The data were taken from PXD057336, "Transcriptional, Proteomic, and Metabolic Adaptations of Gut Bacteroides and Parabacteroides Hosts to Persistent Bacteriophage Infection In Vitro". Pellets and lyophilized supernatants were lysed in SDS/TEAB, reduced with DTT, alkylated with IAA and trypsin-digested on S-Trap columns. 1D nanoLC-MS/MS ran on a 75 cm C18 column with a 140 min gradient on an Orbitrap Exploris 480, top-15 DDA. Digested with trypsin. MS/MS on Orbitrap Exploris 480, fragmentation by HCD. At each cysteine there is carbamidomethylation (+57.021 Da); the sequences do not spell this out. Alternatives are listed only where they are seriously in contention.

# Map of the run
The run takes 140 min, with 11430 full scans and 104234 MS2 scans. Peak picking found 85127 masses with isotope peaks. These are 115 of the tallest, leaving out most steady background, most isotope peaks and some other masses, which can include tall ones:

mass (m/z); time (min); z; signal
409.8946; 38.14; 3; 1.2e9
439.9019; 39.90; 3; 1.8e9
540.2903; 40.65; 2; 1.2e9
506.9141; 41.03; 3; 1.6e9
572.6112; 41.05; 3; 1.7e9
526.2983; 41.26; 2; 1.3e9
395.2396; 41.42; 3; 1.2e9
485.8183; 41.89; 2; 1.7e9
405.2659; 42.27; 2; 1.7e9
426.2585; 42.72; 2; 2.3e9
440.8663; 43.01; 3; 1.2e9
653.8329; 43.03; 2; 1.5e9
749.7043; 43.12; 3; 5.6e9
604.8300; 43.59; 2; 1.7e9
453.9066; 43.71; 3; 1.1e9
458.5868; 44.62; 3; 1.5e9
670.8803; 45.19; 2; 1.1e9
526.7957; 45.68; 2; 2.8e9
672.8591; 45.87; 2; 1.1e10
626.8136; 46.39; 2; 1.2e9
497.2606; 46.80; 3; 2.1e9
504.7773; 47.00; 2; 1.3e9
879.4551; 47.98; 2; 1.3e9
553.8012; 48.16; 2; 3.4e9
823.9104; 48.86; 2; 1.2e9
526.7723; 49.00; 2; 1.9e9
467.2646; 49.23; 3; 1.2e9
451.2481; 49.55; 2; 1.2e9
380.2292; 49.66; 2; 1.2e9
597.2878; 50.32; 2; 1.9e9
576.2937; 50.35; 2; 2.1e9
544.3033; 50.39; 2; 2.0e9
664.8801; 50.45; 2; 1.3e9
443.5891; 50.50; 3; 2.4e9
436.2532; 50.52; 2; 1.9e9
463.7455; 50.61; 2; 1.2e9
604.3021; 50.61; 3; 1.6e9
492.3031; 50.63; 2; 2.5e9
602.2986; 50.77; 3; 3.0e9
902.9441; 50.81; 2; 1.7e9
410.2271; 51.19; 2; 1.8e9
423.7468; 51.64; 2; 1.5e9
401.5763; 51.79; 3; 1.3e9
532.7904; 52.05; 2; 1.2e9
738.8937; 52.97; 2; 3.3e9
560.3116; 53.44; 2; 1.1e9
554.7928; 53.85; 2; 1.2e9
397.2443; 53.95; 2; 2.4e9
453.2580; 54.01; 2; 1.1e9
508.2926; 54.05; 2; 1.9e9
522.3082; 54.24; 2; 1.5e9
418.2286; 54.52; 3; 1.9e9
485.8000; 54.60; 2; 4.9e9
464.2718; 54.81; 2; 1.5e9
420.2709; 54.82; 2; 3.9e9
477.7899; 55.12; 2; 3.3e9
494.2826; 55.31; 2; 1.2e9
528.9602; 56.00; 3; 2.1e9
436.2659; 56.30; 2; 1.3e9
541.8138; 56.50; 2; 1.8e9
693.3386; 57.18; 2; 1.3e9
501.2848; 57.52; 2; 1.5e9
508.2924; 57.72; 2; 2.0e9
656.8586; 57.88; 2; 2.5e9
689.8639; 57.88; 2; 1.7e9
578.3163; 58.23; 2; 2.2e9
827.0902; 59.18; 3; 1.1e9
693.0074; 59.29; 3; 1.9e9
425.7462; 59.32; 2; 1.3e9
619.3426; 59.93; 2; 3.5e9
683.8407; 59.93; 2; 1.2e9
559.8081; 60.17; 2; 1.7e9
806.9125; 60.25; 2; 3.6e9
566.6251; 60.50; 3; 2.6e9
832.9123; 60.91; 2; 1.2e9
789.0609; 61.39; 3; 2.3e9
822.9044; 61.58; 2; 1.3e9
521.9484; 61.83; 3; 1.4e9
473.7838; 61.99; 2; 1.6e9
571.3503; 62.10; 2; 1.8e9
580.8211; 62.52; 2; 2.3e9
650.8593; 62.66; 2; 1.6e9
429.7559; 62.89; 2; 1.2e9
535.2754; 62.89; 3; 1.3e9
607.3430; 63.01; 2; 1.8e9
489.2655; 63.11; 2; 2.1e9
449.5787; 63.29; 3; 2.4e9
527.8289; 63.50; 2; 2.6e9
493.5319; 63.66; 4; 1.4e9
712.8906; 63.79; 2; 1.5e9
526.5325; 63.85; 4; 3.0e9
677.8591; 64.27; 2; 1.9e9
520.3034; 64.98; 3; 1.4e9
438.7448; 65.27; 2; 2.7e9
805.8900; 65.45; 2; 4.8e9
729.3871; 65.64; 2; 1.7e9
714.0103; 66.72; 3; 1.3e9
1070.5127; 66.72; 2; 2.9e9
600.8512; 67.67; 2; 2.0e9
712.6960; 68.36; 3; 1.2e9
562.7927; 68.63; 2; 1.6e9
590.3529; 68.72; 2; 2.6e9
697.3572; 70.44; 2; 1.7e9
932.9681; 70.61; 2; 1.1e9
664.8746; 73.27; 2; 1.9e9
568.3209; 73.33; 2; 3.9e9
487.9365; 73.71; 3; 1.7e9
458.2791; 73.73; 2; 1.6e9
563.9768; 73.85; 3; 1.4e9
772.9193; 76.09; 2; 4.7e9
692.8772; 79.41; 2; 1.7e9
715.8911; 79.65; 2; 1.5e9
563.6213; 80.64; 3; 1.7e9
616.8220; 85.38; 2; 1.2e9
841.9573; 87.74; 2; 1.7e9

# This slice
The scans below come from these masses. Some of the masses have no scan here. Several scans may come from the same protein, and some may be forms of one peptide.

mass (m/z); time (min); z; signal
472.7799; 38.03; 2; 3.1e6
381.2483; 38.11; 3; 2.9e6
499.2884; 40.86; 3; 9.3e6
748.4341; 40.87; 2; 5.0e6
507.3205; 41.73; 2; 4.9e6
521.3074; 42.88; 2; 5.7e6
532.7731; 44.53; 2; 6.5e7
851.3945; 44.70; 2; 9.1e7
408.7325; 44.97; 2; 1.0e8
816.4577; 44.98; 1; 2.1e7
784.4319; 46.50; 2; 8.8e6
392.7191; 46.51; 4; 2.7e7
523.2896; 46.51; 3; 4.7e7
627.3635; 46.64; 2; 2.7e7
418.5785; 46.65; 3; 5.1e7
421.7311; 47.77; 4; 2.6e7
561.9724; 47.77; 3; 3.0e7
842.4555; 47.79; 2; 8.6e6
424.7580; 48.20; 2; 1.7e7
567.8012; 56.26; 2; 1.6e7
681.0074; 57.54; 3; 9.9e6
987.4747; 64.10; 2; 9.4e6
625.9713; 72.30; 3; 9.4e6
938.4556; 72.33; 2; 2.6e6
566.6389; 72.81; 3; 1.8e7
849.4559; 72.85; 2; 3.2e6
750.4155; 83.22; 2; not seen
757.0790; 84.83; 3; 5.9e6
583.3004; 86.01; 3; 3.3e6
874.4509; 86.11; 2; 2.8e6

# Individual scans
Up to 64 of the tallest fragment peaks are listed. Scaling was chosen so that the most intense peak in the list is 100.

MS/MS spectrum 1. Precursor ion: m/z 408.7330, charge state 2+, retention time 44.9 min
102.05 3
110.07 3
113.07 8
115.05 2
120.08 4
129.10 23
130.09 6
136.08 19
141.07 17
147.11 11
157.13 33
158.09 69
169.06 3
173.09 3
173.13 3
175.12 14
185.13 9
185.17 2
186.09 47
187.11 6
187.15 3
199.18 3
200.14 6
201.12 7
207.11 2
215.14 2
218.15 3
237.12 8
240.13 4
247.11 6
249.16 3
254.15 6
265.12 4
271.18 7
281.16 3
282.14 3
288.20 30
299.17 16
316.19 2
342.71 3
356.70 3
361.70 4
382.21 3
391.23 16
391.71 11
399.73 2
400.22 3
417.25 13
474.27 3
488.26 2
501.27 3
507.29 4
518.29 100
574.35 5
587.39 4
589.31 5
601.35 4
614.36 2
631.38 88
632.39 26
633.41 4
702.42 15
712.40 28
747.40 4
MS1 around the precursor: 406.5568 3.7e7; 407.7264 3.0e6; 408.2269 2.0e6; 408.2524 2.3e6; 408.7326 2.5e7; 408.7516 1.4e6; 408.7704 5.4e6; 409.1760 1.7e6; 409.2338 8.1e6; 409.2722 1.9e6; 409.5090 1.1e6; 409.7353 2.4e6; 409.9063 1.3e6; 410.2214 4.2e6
ID: NAITELR [secure, 99%]
Source protein: Chaperone protein ClpB (clpB, A0A3E4KXN7, Bacteroides intestinalis)
Peak annotations: imm(E) = 102.05; internal AI-CO = 157.13; a2 = 158.09; b2-NH3 = 169.06; y1 = 175.12; internal AI = 185.13; b2 = 186.09; internal IT-CO = 187.15; internal IT = 215.14; a3 = 271.18; b3-H2O = 281.16; b3-NH3 = 282.14; y2 = 288.20; b3 = 299.17; y5^2 = 316.19; y6-H2O^2 = 342.71; b4-H2O = 382.21; precursor-H2O^2 = 399.73; b4 = 400.22; y3 = 417.25; y4-NH3 = 501.27; y4 = 518.29; y5 = 631.38; y6 = 702.42

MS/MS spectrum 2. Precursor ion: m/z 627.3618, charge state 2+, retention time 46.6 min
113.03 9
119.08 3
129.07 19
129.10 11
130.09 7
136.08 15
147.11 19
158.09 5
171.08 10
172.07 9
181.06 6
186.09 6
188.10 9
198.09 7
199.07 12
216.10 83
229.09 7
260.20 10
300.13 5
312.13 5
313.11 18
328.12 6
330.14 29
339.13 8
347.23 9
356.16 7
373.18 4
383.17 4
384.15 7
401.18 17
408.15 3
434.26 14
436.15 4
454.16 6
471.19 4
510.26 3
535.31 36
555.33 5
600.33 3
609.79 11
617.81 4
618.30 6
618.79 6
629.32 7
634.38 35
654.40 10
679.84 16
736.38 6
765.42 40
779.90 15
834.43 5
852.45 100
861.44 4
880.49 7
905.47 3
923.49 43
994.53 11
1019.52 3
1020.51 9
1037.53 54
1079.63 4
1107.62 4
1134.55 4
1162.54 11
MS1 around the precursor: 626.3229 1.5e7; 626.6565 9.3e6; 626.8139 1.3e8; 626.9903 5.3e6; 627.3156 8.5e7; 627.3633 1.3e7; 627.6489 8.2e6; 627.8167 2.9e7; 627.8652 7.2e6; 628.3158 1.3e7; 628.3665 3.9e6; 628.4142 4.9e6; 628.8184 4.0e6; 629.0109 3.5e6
ID: ILRGDVPENLK [probable, 90%]
Source protein: Chaperone protein ClpB (clpB, A0A3E4KXN7, Bacteroides intestinalis)
Peak annotations: y1-H2O = 129.10; y1-NH3 = 130.09; y1 = 147.11; y2 = 260.20; b5 = 555.33; y5 = 600.33; b6 = 654.40; b8 = 880.49; b9 = 994.53; a10 = 1079.63; b10 = 1107.62
Another precursor seems to contribute: TNNASMVTSSLK [z=2] - b2 = 216.10; b3 = 330.14; y3 = 347.23; b4 = 401.18; y4 = 434.26; y5 = 535.31; y6 = 634.38; y7 = 765.42; y8 = 852.45; y9 = 923.49; y10 = 1037.53

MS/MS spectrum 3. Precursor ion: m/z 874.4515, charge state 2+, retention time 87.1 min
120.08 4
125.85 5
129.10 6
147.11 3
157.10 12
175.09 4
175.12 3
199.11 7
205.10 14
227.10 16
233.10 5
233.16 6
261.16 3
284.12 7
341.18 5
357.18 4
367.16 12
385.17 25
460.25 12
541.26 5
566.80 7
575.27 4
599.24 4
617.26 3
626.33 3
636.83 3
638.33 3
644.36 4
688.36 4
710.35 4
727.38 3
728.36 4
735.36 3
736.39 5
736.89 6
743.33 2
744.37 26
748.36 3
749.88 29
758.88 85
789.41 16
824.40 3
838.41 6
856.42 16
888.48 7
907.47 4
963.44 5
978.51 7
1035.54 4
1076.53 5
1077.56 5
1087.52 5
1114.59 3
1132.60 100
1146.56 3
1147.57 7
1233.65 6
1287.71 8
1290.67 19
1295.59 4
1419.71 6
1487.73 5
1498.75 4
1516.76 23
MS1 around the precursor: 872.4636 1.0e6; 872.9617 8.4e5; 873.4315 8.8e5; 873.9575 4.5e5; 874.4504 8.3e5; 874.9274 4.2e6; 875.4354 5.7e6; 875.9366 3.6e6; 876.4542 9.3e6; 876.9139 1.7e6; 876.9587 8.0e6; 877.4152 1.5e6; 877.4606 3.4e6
ID: FLPDKAIDLMDEAAAK [probable, 90%]
Source protein: Chaperone protein ClpB (clpB, A0A3E4KXN7, Bacteroides intestinalis)
Peak annotations: imm(F) = 120.08; y1-H2O = 129.10; y1 = 147.11; a2 = 233.16; b2 = 261.16; y12^2 = 638.33; y14^2 = 744.37; y9 = 963.44; y10 = 1076.53; y11 = 1147.57; y14 = 1487.73
Another precursor seems to contribute: TMPEGTPFVTLDGVER [z=2] - y1 = 175.12; b2 = 233.10; y4 = 460.25; y5 = 575.27; b6 = 617.26; y6 = 688.36; y7 = 789.41; y8 = 888.48; y10 = 1132.60; y11 = 1233.65; y12 = 1290.67; y13 = 1419.71; y14 = 1516.76

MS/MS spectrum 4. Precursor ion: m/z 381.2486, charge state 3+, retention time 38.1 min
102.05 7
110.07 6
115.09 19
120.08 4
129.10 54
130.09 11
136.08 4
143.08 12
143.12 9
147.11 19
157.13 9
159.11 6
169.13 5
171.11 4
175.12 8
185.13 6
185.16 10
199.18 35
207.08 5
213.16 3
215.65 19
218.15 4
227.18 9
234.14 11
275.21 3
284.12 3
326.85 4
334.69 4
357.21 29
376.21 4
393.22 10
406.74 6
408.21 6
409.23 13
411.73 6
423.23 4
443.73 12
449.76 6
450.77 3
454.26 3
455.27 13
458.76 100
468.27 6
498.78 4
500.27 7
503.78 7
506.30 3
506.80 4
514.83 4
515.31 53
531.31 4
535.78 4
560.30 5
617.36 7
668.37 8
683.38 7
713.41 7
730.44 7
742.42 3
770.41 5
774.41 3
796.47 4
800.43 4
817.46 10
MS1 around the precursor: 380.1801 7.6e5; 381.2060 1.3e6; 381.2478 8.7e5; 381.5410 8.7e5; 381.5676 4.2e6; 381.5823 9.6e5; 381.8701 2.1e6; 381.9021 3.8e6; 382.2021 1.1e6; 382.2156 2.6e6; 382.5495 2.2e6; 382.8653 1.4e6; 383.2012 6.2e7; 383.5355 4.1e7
ID: LKAVINEVKK [probable, 90%]
Source protein: Chaperone protein ClpB (clpB, A0A3E4KXN7, Bacteroides intestinalis)
Peak annotations: imm(E) = 102.05; y1-H2O = 129.10; y1-NH3 = 130.09; y1 = 147.11; y2 = 275.21; y8^2 = 450.77; y9^2 = 514.83; y5 = 617.36; y6 = 730.44

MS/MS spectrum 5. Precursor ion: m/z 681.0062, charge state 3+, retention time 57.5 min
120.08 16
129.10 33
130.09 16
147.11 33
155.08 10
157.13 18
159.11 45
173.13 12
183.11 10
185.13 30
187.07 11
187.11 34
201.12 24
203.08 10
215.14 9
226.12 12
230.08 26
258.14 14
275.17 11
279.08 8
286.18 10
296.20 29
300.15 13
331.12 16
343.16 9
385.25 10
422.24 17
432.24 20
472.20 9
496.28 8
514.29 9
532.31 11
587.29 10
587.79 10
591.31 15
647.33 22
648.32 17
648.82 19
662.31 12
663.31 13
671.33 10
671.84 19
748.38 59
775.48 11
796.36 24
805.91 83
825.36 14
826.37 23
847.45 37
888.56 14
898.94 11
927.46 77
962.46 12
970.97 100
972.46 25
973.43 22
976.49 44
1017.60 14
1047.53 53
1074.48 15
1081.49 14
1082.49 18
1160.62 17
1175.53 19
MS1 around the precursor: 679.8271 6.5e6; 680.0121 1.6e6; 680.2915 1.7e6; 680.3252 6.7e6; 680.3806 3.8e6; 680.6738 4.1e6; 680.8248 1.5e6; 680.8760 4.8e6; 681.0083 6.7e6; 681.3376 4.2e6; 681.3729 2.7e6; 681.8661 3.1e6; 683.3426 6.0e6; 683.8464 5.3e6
ID: VSGGEPYLSRETNEVFQK selected as M+1 [probable, 90%]
Source protein: Chaperone protein ClpB (clpB, A0A3E4KXN7, Bacteroides intestinalis)
Peak annotations: imm(F) = 120.08; y1-H2O = 129.10; y1-NH3 = 130.09; y1 = 147.11; a2 = 159.11; internal LS-CO = 173.13; internal LS-H2O = 183.11; internal GE = 187.07; b2 = 187.11; internal LS = 201.12; b3-H2O = 226.12; y2-NH3 = 258.14; y2 = 275.17; internal SGGE = 331.12; internal NEV = 343.16; y3 = 422.24; y12-H2O^2 = 748.38; y13^2 = 805.91; y15^2 = 898.94; y16^2 = 927.46; y17-NH3^2 = 962.46; y17^2 = 970.97

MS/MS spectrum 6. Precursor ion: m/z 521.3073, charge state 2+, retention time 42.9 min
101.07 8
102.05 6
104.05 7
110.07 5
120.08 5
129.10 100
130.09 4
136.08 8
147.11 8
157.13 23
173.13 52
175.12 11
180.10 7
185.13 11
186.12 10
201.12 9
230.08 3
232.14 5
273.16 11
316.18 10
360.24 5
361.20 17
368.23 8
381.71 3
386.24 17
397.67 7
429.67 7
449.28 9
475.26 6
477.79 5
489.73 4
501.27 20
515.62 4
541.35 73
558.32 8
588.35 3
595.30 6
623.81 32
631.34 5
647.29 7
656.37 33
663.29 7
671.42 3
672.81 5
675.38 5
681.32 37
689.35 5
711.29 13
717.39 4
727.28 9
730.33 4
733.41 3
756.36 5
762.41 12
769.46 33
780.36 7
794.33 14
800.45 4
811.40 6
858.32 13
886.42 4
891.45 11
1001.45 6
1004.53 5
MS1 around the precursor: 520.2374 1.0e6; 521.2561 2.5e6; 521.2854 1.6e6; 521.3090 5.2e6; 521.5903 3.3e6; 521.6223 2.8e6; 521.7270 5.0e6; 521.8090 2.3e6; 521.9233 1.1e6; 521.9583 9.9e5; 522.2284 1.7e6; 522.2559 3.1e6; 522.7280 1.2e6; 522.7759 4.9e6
ID: SGKLDPVIGR [secure, 99%]
Source protein: Chaperone protein ClpB (clpB, A0A3E4KXN7, Bacteroides intestinalis)
Peak annotations: y1 = 175.12; y2 = 232.14; b3 = 273.16; b4-H2O = 368.23; b4 = 386.24; y8^2 = 449.28; y9^2 = 477.79; b5 = 501.27; y5 = 541.35; y6 = 656.37; y7 = 769.46
Another precursor seems to contribute: KATGSIIESSLDKGR [z=3] - y3 = 360.24; y4 = 475.26; b6 = 558.32; y5 = 588.35; y6 = 675.38; y7 = 762.41; b8 = 800.45; y8 = 891.45; y9 = 1004.53

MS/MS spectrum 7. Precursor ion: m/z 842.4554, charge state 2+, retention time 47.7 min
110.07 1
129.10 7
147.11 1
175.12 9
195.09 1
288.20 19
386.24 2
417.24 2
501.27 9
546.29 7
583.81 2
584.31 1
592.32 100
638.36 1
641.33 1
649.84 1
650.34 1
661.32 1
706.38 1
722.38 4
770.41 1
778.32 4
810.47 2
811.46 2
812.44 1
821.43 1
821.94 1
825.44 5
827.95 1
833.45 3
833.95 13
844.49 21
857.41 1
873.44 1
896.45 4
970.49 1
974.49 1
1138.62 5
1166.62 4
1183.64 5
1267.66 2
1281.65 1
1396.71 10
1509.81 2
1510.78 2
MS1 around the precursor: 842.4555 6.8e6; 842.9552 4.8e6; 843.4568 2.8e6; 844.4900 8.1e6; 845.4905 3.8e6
Against scan 6, this peptide measures about 642.30 Da heavier. Recurring here: scan 6's b4, b5 and y1. Shifted by that mass: that scan's y5 to 1183.64 (y10 here).
ID: SGKLDPVIGRDEEIR [secure, 99%]
Source protein: Chaperone protein ClpB (clpB, A0A3E4KXN7, Bacteroides intestinalis)
Peak annotations: y1 = 175.12; y2 = 288.20; b4 = 386.24; y3 = 417.24; b5 = 501.27; y4 = 546.29; y10-NH3^2 = 583.81; y10^2 = 592.32; internal PVIGRD = 638.36; y11-NH3^2 = 641.33; y11^2 = 649.84; y11^2 iso1 = 650.34; y5 = 661.32; y12^2 = 706.38; b8 = 810.47; precursor-H2O^2 = 833.45; precursor-NH3^2 = 833.95; y7-NH3 = 857.41; y8-NH3 = 970.49; b11 = 1138.62; y10-NH3 = 1166.62; y10 = 1183.64; b12 = 1267.66; y11-NH3 = 1281.65; b13 = 1396.71

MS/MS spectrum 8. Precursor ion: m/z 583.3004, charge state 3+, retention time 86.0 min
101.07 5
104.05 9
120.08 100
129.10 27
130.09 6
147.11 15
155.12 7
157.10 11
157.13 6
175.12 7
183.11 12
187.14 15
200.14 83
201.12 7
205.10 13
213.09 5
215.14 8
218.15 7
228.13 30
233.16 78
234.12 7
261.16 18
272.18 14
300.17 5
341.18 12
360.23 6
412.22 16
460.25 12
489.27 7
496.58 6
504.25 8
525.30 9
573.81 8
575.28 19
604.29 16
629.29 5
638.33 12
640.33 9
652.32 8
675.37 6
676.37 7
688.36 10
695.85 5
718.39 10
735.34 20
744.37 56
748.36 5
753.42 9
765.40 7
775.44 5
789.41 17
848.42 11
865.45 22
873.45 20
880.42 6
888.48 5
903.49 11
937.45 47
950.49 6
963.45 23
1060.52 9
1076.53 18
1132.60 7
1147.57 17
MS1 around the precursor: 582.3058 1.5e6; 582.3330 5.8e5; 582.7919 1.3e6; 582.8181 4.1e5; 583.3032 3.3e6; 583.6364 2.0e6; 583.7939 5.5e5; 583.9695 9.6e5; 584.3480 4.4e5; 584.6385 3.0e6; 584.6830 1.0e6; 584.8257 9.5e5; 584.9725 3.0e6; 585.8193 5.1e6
Same neutral mass as scan 3, at another charge. Shared peaks include that scan's b2, y1, y9, y10, y11, y12^2 and y14^2.
ID: FLPDKAIDLMDEAAAK [secure, 99%]
Source protein: Chaperone protein ClpB (clpB, A0A3E4KXN7, Bacteroides intestinalis)
Peak annotations: imm(M) = 104.05; imm(F) = 120.08; y1-H2O = 129.10; y1-NH3 = 130.09; y1 = 147.11; y2-H2O = 200.14; y2-NH3 = 201.12; internal PD = 213.09; y2 = 218.15; a2 = 233.16; b2 = 261.16; internal PDK = 341.18; y4 = 360.23; internal PDKA = 412.22; y5 = 489.27; y14^3 = 496.58; internal PDKAI = 525.30; y6 = 604.29; y12^2 = 638.33; internal PDKAID = 640.33; y13^2 = 695.85; y7 = 735.34; y14^2 = 744.37; y8 = 848.42; y9 = 963.45; y10 = 1076.53; y11 = 1147.57
Another precursor seems to contribute: TMPEGTPFVTLDGVER [z=3] - y1 = 175.12; y4 = 460.25; y5 = 575.28; y6 = 688.36; y7 = 789.41; y8 = 888.48; y10 = 1132.60

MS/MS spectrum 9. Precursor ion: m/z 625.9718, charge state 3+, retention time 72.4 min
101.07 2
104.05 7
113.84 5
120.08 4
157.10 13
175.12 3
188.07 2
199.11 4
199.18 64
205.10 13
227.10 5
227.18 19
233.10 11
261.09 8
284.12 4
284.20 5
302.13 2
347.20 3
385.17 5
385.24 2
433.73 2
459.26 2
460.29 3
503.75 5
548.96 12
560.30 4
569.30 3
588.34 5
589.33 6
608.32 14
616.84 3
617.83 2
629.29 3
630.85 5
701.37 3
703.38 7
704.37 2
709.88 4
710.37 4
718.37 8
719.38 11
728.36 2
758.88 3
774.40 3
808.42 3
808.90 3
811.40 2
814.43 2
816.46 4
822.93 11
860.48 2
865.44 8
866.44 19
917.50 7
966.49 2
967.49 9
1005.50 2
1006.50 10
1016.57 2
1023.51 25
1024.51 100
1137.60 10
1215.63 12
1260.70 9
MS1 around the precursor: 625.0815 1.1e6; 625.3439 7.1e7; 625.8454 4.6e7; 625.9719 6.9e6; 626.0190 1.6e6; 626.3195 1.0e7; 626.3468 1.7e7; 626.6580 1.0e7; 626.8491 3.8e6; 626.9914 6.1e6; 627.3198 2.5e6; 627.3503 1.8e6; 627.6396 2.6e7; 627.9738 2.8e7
ID: MEVDSVPEELDEISRK [probable, 90%]
Source protein: Chaperone protein ClpB (clpB, A0A3E4KXN7, Bacteroides intestinalis)
Peak annotations: imm(M) = 104.05; a2 = 233.10; b2 = 261.09; y10^2 = 608.32; y12^2 = 701.37; y13^2 = 758.88; y14^2 = 808.42; y7 = 860.48; y10 = 1215.63
Another precursor seems to contribute: IIGTFEEITAR [z=2] - y1 = 175.12; b2 = 227.18; b3 = 284.20; y3 = 347.20; b4 = 385.24; y4 = 460.29; y5 = 589.33; y6 = 718.37; y7 = 865.44; y8 = 966.49; y9 = 1023.51

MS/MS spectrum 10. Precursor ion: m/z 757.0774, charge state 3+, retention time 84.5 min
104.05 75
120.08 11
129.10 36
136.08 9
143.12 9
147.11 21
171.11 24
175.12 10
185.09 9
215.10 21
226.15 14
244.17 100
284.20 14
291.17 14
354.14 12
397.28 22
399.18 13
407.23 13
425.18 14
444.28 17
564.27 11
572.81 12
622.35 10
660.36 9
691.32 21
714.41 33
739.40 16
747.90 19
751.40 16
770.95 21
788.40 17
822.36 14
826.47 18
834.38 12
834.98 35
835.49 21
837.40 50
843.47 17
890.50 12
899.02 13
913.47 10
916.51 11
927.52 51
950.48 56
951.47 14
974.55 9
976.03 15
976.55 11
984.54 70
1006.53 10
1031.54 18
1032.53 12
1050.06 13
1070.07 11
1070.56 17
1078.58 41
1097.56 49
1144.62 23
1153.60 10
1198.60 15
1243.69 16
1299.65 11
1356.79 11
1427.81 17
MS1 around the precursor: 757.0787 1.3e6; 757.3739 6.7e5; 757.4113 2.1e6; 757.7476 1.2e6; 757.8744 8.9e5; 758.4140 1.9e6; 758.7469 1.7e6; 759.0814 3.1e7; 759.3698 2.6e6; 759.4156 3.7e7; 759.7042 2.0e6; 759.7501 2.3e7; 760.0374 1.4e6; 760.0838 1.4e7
ID: LGMNGQQIALVLDKQTDSLPK [secure, 99%]
Source protein: Chaperone protein ClpB (clpB, A0A3E4KXN7, Bacteroides intestinalis)
Peak annotations: imm(M) = 104.05; y1-H2O = 129.10; a2 = 143.12; y1 = 147.11; b2 = 171.11; y2-H2O = 226.15; y2 = 244.17; internal ALV = 284.20; internal IALV = 397.28; y4 = 444.28; y10^2 = 572.81; y11^2 = 622.35; y6 = 660.36; y13^2 = 714.41; precursor-NH3^3 = 751.40; y14^2 = 770.95; y7 = 788.40; y15-NH3^2 = 826.47; y15^2 = 834.98; y16-NH3^2 = 890.50; y16^2 = 899.02; b9 = 913.47; y8 = 916.51; y17^2 = 927.52; y18-NH3^2 = 976.03; y18^2 = 984.54; y9 = 1031.54; y19^2 = 1050.06; y20-NH3^2 = 1070.07; y20-NH3^2 iso1 = 1070.56; y20^2 = 1078.58; y10 = 1144.62; y11 = 1243.69; y13 = 1427.81
Another precursor seems to contribute: VDTTFLSDDIYPK [z=2] - b2 = 215.10; y3 = 407.23; y7 = 837.40; y8 = 950.48; y9 = 1097.56; y10 = 1198.60; y11 = 1299.65

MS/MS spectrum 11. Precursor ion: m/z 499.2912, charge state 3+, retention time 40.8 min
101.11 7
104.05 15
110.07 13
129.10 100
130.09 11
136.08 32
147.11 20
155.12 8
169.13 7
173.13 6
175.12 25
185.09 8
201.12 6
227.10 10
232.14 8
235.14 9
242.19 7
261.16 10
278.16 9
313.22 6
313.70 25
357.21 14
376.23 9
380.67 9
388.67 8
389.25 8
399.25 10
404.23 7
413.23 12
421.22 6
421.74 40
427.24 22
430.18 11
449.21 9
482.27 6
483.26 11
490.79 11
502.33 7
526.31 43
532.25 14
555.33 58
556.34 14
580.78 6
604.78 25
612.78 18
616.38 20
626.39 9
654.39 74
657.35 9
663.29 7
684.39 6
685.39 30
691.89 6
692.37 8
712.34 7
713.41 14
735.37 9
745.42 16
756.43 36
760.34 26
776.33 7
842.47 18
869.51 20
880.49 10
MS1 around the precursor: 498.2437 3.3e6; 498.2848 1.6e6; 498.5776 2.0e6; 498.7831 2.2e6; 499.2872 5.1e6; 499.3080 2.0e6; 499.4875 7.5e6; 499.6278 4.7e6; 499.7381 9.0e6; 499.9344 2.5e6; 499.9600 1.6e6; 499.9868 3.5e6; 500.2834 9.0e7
Compared with scan 2, this peptide measures about 242.14 Da heavier. The peaks in common include that scan's b5, b6, b8 and y1. Shifted by that mass: scan 2's y2 to 502.33 (y4 here), y5 to 842.47 (y7 here).
ID: ILRGDVPENLKNK [secure, 99%]
Source protein: Chaperone protein ClpB (clpB, A0A3E4KXN7, Bacteroides intestinalis)
Peak annotations: imm(K) = 101.11; y1-H2O = 129.10; y1-NH3 = 130.09; y1 = 147.11; y2 = 261.16; b5^2 = 278.16; b7^2 = 376.23; y3 = 389.25; y7-NH3^2 = 413.23; y7^2 = 421.74; y4 = 502.33; b5 = 555.33; y5 = 616.38; b6 = 654.39; y12^2 = 691.89; y6 = 745.42; y7 = 842.47; b8 = 880.49
Another precursor seems to contribute: NRGVVM[+15.9949]NPVDHPMGGGEGR [z=4] - y1 = 175.12; y2 = 232.14; b4 = 427.24; b5 = 526.31; y6 = 532.25; y7 = 663.29; y8 = 760.34

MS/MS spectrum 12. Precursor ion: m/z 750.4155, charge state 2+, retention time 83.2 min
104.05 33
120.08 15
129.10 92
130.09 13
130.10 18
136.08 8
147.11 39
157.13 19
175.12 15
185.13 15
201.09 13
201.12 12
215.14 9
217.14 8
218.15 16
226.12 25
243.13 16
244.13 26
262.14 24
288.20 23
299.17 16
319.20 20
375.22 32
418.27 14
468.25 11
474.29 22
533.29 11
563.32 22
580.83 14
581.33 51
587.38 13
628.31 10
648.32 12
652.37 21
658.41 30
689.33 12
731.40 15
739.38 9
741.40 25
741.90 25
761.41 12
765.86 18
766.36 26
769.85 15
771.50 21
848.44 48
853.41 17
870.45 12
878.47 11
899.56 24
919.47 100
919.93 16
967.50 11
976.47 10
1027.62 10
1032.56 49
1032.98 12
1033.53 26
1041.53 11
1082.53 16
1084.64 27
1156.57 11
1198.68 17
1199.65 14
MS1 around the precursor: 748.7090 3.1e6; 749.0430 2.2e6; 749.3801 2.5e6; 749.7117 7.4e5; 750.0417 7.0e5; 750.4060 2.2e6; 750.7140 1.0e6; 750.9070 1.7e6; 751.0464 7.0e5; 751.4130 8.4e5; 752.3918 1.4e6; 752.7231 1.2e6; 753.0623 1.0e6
Against scan 10, this peptide measures about 769.39 Da lighter. Recurring here: scan 10's y1. Moved by the same mass: that scan's y9 to 262.14 (y2 here), y10 to 375.22 (y3 here), y11 to 474.29 (y4 here), y13 to 658.41 (y6 here).
ID: LGMNGQQIALVLDK [secure, 99%]
Source protein: Chaperone protein ClpB (clpB, A0A3E4KXN7, Bacteroides intestinalis)
Peak annotations: imm(M) = 104.05; y1-H2O = 129.10; y1-NH3 = 130.09; y1 = 147.11; y2-H2O = 244.13; y2 = 262.14; y3 = 375.22; y4 = 474.29; y5 = 587.38; y6 = 658.41; precursor-H2O^2 = 741.40; precursor-NH3^2 = 741.90; y7 = 771.50; y8 = 899.56; y9 = 1027.62; y10 = 1084.64; y11 = 1198.68

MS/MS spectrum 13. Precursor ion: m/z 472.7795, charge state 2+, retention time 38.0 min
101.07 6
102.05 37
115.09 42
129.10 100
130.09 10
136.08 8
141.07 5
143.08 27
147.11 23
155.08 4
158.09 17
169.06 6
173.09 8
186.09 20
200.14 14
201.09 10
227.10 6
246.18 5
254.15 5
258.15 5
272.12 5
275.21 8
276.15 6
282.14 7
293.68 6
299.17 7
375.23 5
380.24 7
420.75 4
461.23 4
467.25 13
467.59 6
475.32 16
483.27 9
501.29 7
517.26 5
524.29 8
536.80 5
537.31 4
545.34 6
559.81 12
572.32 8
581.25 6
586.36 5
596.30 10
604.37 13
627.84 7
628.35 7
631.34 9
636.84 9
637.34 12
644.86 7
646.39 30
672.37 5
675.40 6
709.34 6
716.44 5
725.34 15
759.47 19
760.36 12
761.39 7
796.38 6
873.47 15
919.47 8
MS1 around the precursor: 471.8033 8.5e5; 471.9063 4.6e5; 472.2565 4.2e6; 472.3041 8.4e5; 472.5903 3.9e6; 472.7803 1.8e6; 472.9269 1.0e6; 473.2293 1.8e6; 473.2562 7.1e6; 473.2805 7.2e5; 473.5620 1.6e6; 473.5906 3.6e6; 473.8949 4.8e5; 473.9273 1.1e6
Against scan 1, this peptide measures about 128.09 Da heavier. Recurring here: scan 1's b2 and b3. Moved by the same mass, divided by the ion's charge: that scan's y3 to 545.34 (y4 here), y4 to 646.39 (y5 here), y5 to 759.47 (y6 here), y5^2 to 380.24 (y6^2 here).
ID: NAITELRK [probable, 95%]
Source protein: Chaperone protein ClpB (clpB, A0A3E4KXN7, Bacteroides intestinalis)
Peak annotations: imm(E) = 102.05; y1-H2O = 129.10; y1-NH3 = 130.09; y1 = 147.11; a2 = 158.09; b2-NH3 = 169.06; b2 = 186.09; b3-NH3 = 282.14; b3 = 299.17; y6^2 = 380.24; y4 = 545.34; y5 = 646.39; y6 = 759.47
Another precursor seems to contribute: AAEAAKIEGAQVEK [z=3] - b2 = 143.08; b3 = 272.12; y2 = 276.15; y3 = 375.23; y6 = 631.34; y8 = 873.47

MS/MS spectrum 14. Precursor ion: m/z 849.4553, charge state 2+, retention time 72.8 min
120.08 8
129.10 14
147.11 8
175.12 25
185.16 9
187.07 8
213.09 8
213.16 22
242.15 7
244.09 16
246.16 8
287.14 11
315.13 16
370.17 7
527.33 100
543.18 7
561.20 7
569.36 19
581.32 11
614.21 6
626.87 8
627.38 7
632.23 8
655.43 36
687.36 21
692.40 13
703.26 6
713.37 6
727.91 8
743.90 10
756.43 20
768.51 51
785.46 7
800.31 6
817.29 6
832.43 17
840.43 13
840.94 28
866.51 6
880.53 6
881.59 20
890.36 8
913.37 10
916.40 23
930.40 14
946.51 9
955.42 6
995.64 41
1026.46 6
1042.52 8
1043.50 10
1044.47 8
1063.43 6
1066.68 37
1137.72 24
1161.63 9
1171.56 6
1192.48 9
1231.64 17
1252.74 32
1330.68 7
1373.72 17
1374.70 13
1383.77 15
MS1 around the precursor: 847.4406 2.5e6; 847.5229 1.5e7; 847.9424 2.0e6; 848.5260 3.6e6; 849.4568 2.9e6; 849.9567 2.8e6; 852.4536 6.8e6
ID: GEGAMDAANILKPALAR [secure, 99%]
Source protein: Chaperone protein ClpB (clpB, A0A3E4KXN7, Bacteroides intestinalis)
Peak annotations: y1 = 175.12; b2 = 187.07; b3 = 244.09; y2 = 246.16; a4 = 287.14; b4 = 315.13; y5 = 527.33; b6 = 561.20; y11^2 = 569.36; y12^2 = 626.87; y6 = 655.43; y13^2 = 692.40; y14^2 = 727.91; y15^2 = 756.43; y7 = 768.51; precursor-NH3^2 = 840.94; y8 = 881.59; b10-NH3 = 913.37; b10 = 930.40; y9 = 995.64; b11-NH3 = 1026.46; y10 = 1066.68; y11 = 1137.72; b12 = 1171.56; y12 = 1252.74; y13 = 1383.77

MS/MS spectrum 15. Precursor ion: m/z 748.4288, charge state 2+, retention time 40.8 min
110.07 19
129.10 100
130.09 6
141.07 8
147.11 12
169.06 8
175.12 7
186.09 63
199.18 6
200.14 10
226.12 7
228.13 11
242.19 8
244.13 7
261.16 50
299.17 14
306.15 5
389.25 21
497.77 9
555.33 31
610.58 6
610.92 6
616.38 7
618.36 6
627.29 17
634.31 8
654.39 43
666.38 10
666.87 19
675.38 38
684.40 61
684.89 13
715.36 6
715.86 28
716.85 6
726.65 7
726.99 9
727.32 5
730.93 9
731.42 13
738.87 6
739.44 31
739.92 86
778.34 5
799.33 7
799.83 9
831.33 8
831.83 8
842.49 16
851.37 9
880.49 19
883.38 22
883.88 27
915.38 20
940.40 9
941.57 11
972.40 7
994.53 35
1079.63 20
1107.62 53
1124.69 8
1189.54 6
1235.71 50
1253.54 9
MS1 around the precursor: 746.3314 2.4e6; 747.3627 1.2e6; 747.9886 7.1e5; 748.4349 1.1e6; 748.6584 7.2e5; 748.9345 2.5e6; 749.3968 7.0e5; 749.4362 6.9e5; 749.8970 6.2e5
Same neutral mass as scan 11, in a different charge state and at about the same time. Recurring here: that scan's b5, b6, b8, y1, y2, y3 and y5.
ID: ILRGDVPENLKNK [probable, 90%]
Source protein: Chaperone protein ClpB (clpB, A0A3E4KXN7, Bacteroides intestinalis)
Peak annotations: y1-H2O = 129.10; y1-NH3 = 130.09; y1 = 147.11; a2 = 199.18; internal NL-CO = 200.14; internal NL = 228.13; internal LK = 242.19; y2-NH3 = 244.13; y2 = 261.16; y3 = 389.25; b9^2 = 497.77; b5 = 555.33; y5 = 616.38; b11^2 = 618.36; b6 = 654.39; b12-H2O^2 = 666.38; b12-NH3^2 = 666.87; b12^2 = 675.38; precursor-NH3^2 = 739.92; b8 = 880.49; b9 = 994.53; a10 = 1079.63; b10 = 1107.62; b11 = 1235.71

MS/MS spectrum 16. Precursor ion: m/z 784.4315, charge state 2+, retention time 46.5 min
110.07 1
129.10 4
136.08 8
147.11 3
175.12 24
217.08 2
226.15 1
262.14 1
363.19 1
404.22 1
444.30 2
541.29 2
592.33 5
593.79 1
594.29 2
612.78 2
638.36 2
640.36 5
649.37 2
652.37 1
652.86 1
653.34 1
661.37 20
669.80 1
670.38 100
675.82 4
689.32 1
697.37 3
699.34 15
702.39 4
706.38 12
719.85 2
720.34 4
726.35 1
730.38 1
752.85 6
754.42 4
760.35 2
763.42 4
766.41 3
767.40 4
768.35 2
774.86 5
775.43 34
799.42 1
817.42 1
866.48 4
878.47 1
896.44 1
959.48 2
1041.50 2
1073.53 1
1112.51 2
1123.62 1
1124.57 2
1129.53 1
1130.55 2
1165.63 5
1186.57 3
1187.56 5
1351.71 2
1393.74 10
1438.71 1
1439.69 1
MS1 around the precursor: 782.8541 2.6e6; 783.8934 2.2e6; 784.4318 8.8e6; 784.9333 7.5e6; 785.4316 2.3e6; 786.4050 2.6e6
ID: LDPVIGRDEEIRR [probable, 90%]
Source protein: Chaperone protein ClpB (clpB, A0A3E4KXN7, Bacteroides intestinalis)
Peak annotations: y1 = 175.12; y3 = 444.30; internal PVIGRD = 638.36; y11-H2O^2 = 661.37; y11^2 = 670.38; b12^2 = 697.37; y5 = 702.39; precursor-H2O^2 = 775.43; y6 = 817.42; b8 = 866.48; b10 = 1124.57; b12 = 1393.74

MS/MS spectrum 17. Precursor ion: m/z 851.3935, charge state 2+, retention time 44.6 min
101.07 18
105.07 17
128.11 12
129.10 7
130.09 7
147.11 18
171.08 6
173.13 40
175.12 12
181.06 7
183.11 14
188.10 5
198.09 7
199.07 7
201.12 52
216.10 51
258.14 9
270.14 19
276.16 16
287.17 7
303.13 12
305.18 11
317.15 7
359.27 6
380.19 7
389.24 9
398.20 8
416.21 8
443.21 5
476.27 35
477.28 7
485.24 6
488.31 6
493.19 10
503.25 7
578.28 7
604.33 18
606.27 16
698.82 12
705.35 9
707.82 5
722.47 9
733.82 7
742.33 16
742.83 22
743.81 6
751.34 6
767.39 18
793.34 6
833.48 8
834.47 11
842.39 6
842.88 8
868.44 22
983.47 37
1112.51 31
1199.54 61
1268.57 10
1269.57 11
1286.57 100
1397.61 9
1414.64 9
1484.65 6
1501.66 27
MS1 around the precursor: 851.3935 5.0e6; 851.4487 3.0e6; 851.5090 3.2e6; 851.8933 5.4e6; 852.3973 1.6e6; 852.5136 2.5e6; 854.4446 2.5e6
ID: VTSQSSEDTYQSLEK [secure, 99%]
Source protein: Chaperone protein ClpB (clpB, A0A3E4KXN7, Bacteroides intestinalis)
Peak annotations: imm(Q) = 101.07; y1-H2O = 129.10; y1-NH3 = 130.09; y1 = 147.11; a2 = 173.13; b2-H2O = 183.11; internal SQ-CO = 188.10; internal SQ-H2O = 198.09; b2 = 201.12; internal SQ = 216.10; y2-H2O = 258.14; b3-H2O = 270.14; y2 = 276.16; internal SQS = 303.13; internal TSQ = 317.15; y3 = 389.24; b4-H2O = 398.20; b4 = 416.21; y4 = 476.27; b5-H2O = 485.24; b5 = 503.25; y5 = 604.33; y12-H2O^2 = 698.82; y12^2 = 707.82; y13-H2O^2 = 742.33; y13-NH3^2 = 742.83; y13^2 = 751.34; y6 = 767.39; y14-NH3^2 = 793.34; precursor-H2O^2 = 842.39; precursor-NH3^2 = 842.88; y7 = 868.44; y8 = 983.47; y9 = 1112.51; y10 = 1199.54; y11-H2O = 1268.57; y11-H2O iso1 = 1269.57; y11 = 1286.57; y12-NH3 = 1397.61; y12 = 1414.64; y13-NH3 = 1484.65; y13 = 1501.66

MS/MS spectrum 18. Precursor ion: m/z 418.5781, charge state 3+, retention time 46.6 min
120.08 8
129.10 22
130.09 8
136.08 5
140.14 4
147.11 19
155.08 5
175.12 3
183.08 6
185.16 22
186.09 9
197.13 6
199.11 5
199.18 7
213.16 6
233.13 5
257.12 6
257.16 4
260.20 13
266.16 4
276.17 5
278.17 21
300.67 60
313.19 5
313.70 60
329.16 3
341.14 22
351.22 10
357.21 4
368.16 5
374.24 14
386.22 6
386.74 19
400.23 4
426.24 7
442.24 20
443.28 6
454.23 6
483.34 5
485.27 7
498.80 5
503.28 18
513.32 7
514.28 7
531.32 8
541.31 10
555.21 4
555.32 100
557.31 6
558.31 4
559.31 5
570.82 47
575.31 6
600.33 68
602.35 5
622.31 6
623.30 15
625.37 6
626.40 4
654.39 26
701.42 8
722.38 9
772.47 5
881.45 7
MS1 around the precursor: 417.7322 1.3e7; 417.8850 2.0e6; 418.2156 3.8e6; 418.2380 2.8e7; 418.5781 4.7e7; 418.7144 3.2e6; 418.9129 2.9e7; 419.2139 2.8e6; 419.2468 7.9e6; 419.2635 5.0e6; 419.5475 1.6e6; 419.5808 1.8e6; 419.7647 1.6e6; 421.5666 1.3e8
The same neutral mass as scan 2, at another charge and at about the same time. Recurring here: scan 2's b5, b6, y1, y2 and y5.
ID: ILRGDVPENLK [secure, 99%]
Source protein: Chaperone protein ClpB (clpB, A0A3E4KXN7, Bacteroides intestinalis)
Peak annotations: y1-H2O = 129.10; y1-NH3 = 130.09; y1 = 147.11; internal VP = 197.13; a2 = 199.18; y2 = 260.20; b5^2 = 278.17; y5^2 = 300.67; internal RGD = 329.16; internal PEN = 341.14; y3-NH3 = 357.21; y3 = 374.24; internal LRGD = 442.24; internal PENL = 454.23; y4-H2O = 485.27; y4 = 503.28; y9^2 = 514.28; b5 = 555.32; y10^2 = 570.82; y5 = 600.33; a6 = 626.40; b6 = 654.39

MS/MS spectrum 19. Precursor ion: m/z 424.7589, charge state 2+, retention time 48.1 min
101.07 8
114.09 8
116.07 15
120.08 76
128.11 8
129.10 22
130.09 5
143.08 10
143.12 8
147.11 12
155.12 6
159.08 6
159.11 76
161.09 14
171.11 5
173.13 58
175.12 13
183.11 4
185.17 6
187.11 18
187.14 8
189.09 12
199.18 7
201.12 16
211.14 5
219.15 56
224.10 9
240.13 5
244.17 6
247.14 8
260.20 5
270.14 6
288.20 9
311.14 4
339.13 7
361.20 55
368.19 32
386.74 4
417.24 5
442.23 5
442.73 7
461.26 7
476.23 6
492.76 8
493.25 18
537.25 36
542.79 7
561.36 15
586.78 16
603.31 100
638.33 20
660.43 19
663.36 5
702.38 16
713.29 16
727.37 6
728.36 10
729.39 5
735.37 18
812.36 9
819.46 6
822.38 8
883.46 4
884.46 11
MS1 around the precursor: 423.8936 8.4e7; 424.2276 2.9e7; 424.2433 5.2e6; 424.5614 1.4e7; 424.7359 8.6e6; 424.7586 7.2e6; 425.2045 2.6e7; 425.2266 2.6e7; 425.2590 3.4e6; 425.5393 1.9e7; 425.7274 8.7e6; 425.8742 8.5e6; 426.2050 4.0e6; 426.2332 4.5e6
ID: STVSTILK [probable, 90%]
Source protein: Chaperone protein ClpB (clpB, A0A3E4KXN7, Bacteroides intestinalis)
Peak annotations: y1-H2O = 129.10; y1-NH3 = 130.09; y1 = 147.11; a2 = 161.09; b2 = 189.09; y2 = 260.20; b3-H2O = 270.14; y5 = 561.36; y6 = 660.43

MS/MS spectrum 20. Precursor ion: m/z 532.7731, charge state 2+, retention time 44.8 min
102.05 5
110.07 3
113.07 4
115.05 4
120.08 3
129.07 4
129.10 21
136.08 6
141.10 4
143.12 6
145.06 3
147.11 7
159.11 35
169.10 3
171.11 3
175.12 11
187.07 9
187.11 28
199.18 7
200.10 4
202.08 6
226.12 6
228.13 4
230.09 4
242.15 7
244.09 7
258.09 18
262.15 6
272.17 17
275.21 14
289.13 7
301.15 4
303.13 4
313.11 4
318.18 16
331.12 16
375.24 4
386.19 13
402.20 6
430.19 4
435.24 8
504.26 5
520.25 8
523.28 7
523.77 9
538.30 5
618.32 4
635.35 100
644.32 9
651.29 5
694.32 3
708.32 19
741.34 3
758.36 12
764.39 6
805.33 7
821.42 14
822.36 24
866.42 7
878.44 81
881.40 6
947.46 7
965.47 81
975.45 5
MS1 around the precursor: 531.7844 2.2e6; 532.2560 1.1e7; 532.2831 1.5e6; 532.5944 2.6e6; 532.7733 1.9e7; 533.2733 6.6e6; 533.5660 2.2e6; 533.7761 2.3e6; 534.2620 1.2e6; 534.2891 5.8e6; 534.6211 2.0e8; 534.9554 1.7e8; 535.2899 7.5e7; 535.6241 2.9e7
ID: VSGGEPYLSR [secure, 99%]
Source protein: Chaperone protein ClpB (clpB, A0A3E4KXN7, Bacteroides intestinalis)
Peak annotations: imm(E) = 102.05; internal GG = 115.05; imm(Y) = 136.08; internal SG = 145.06; a2 = 159.11; b2-H2O = 169.10; y1 = 175.12; internal GE = 187.07; b2 = 187.11; internal SGG = 202.08; b3-H2O = 226.12; internal GGE = 244.09; y2 = 262.15; b4 = 301.15; y5^2 = 318.18; internal SGGE = 331.12; y3 = 375.24; a5 = 402.20; b5 = 430.19; precursor-H2O^2 = 523.77; y4 = 538.30; y5-NH3 = 618.32; y5 = 635.35; y6 = 764.39; y7 = 821.42; y8 = 878.44; y9-H2O = 947.46; y9 = 965.47
Another precursor seems to contribute: AGLNGM[+15.9949]TMPR [z=2] - b2 = 129.07; b3 = 242.15; y2 = 272.17; y4 = 504.26; y5 = 651.29; y6 = 708.32; y7 = 822.36

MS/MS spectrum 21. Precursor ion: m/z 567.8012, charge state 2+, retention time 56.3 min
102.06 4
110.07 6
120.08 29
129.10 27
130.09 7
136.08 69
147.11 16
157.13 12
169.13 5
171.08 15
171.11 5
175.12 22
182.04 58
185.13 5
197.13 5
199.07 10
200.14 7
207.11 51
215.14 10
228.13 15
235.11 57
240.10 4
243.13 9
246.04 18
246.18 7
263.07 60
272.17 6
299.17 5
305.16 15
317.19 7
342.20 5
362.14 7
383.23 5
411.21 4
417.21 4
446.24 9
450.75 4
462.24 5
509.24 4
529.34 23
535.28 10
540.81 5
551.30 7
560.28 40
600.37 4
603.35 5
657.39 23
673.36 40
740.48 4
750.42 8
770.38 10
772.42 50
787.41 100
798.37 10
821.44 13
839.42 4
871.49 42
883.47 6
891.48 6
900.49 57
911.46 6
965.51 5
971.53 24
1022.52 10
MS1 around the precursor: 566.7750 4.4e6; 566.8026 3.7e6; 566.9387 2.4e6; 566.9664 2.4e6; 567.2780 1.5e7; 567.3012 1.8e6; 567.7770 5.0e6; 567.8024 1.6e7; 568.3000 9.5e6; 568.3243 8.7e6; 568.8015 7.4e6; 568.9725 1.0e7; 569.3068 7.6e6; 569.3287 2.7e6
ID: YAINLNEAAR [secure, 99%]
Source protein: Chaperone protein ClpB (clpB, A0A3E4KXN7, Bacteroides intestinalis)
Peak annotations: imm(E) = 102.06; imm(Y) = 136.08; internal AI-CO = 157.13; y1 = 175.12; internal AI = 185.13; internal IN-CO = 200.14; a2 = 207.11; internal IN = 228.13; b2 = 235.11; internal AIN = 299.17; y3 = 317.19; y4 = 446.24; y8^2 = 450.75; b4 = 462.24; y5 = 560.28; y6 = 673.36; y7-NH3 = 770.38; y7 = 787.41; y8-NH3 = 883.47; y8 = 900.49; y9 = 971.53
Another precursor seems to contribute: DM[+15.9949]VDGAPSVVK [z=2] - y1 = 147.11; y2 = 246.18; b2 = 263.07; b3 = 362.14; y5 = 529.34; y6 = 600.37; y7 = 657.39; y8 = 772.42; y9 = 871.49

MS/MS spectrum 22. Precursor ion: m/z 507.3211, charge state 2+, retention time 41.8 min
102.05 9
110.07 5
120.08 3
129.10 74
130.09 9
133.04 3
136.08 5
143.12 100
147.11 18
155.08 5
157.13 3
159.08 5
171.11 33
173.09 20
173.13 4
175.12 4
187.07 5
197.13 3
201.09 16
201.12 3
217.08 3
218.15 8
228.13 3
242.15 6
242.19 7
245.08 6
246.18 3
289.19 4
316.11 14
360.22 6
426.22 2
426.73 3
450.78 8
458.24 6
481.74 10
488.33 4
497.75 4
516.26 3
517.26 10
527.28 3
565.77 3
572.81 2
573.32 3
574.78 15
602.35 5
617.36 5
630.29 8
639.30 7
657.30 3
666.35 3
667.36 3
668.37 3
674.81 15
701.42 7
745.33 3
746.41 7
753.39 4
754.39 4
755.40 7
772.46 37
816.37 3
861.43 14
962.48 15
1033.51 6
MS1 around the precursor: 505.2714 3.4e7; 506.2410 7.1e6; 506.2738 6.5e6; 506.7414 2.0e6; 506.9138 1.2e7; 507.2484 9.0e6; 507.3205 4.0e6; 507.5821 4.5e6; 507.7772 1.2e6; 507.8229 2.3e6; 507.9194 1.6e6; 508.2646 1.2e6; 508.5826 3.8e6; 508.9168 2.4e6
Against scan 4, this peptide measures about 128.10 Da lighter. The peaks in common include scan 4's y1. Shifted by that mass, divided by the ion's charge: that scan's y6 to 602.35 (y5 here), y9^2 to 450.78 (y8^2 here).
ID: LKAVINEVK [probable, 90%]
Source protein: Chaperone protein ClpB (clpB, A0A3E4KXN7, Bacteroides intestinalis)
Peak annotations: imm(E) = 102.05; y1-H2O = 129.10; y1-NH3 = 130.09; y1 = 147.11; b2 = 242.19; y2 = 246.18; y8^2 = 450.78; y5 = 602.35; y6 = 701.42; y7 = 772.46
Another precursor seems to contribute: GLAEDATDEEKAAAK [z=3] - b2 = 171.11; y2 = 218.15; b3 = 242.15; y3 = 289.19; y4 = 360.22; y6 = 617.36; y7 = 746.41; y8 = 861.43; y9 = 962.48; y10 = 1033.51

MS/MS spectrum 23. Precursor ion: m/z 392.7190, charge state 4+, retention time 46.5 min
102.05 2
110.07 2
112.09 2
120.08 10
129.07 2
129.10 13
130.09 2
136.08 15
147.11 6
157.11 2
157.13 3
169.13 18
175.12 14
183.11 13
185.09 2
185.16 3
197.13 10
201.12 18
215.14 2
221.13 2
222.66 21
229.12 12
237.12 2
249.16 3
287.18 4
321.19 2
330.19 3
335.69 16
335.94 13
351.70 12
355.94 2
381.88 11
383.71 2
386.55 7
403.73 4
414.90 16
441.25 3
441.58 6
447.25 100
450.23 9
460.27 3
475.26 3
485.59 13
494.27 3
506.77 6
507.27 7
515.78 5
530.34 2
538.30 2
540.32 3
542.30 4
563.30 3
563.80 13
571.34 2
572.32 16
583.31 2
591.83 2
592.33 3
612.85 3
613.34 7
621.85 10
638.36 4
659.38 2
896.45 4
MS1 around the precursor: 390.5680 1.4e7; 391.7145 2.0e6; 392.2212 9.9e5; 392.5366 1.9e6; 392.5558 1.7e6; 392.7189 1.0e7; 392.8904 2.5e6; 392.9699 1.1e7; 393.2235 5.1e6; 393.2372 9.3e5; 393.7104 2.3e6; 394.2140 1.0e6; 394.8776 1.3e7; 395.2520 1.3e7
ID: LDPVIGRDEEIRR [secure, 99%]
Source protein: Chaperone protein ClpB (clpB, A0A3E4KXN7, Bacteroides intestinalis)
Peak annotations: imm(E) = 102.05; imm(R-NH3) = 112.09; y1-H2O = 157.11; internal PV-CO = 169.13; y1 = 175.12; internal PV = 197.13; a2 = 201.12; y3^2 = 222.66; b2 = 229.12; y4^2 = 287.18; y11^4 = 335.69; y11^4 iso1 = 335.94; y5^2 = 351.70; y9^3 = 381.88; y10^3 = 414.90; y11^3 = 447.25; y12^3 = 485.59; y8-H2O^2 = 506.77; y8-H2O^2 iso1 = 507.27; y8^2 = 515.78; y9-H2O^2 = 563.30; y9-NH3^2 = 563.80; y9^2 = 572.32; y10-H2O^2 = 612.85; y10-NH3^2 = 613.34; y10^2 = 621.85; internal PVIGRD = 638.36

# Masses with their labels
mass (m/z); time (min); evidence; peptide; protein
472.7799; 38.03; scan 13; NAITELRK; clpB
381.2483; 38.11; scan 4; LKAVINEVKK; clpB
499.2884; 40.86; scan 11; ILRGDVPENLKNK; clpB
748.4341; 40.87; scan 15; ILRGDVPENLKNK; clpB
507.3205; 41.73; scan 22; LKAVINEVK; clpB
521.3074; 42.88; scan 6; SGKLDPVIGR; clpB
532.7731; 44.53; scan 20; VSGGEPYLSR; clpB
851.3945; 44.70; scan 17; VTSQSSEDTYQSLEK; clpB
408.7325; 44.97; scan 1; NAITELR; clpB
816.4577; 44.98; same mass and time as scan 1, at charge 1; NAITELR; clpB
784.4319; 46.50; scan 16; LDPVIGRDEEIRR; clpB
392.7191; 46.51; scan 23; LDPVIGRDEEIRR; clpB
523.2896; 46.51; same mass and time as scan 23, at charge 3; LDPVIGRDEEIRR; clpB
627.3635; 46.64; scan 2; ILRGDVPENLK; clpB
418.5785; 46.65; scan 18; ILRGDVPENLK; clpB
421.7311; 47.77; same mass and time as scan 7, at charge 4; SGKLDPVIGRDEEIR; clpB
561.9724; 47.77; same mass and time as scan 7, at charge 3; SGKLDPVIGRDEEIR; clpB
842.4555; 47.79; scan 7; SGKLDPVIGRDEEIR; clpB
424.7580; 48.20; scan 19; STVSTILK; clpB
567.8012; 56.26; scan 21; YAINLNEAAR; clpB
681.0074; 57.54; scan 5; VSGGEPYLSRETNEVFQK selected as M+1; clpB
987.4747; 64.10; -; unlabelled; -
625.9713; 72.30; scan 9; MEVDSVPEELDEISRK; clpB
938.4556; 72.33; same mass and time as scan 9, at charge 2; MEVDSVPEELDEISRK; clpB
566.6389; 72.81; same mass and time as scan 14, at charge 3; GEGAMDAANILKPALAR; clpB
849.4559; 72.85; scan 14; GEGAMDAANILKPALAR; clpB
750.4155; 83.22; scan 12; LGMNGQQIALVLDK; clpB
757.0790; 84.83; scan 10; LGMNGQQIALVLDKQTDSLPK; clpB
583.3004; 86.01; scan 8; FLPDKAIDLMDEAAAK; clpB
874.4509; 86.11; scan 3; FLPDKAIDLMDEAAAK; clpB

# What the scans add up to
- Scans 1, 2, 3, 4, 5, 6, 7, 8, 9, 10, 11, 12, 13, 14, 15, 16, 17, 18, 19, 20, 21, 22 and 23: 19 peptides of Chaperone protein ClpB (clpB, A0A3E4KXN7, Bacteroides intestinalis). These scans cover residues 53-91, 118-125, 136-143, 147-187, 221-233, 257-266, 287-303, 383-398 and 401-416 of its 862 residues.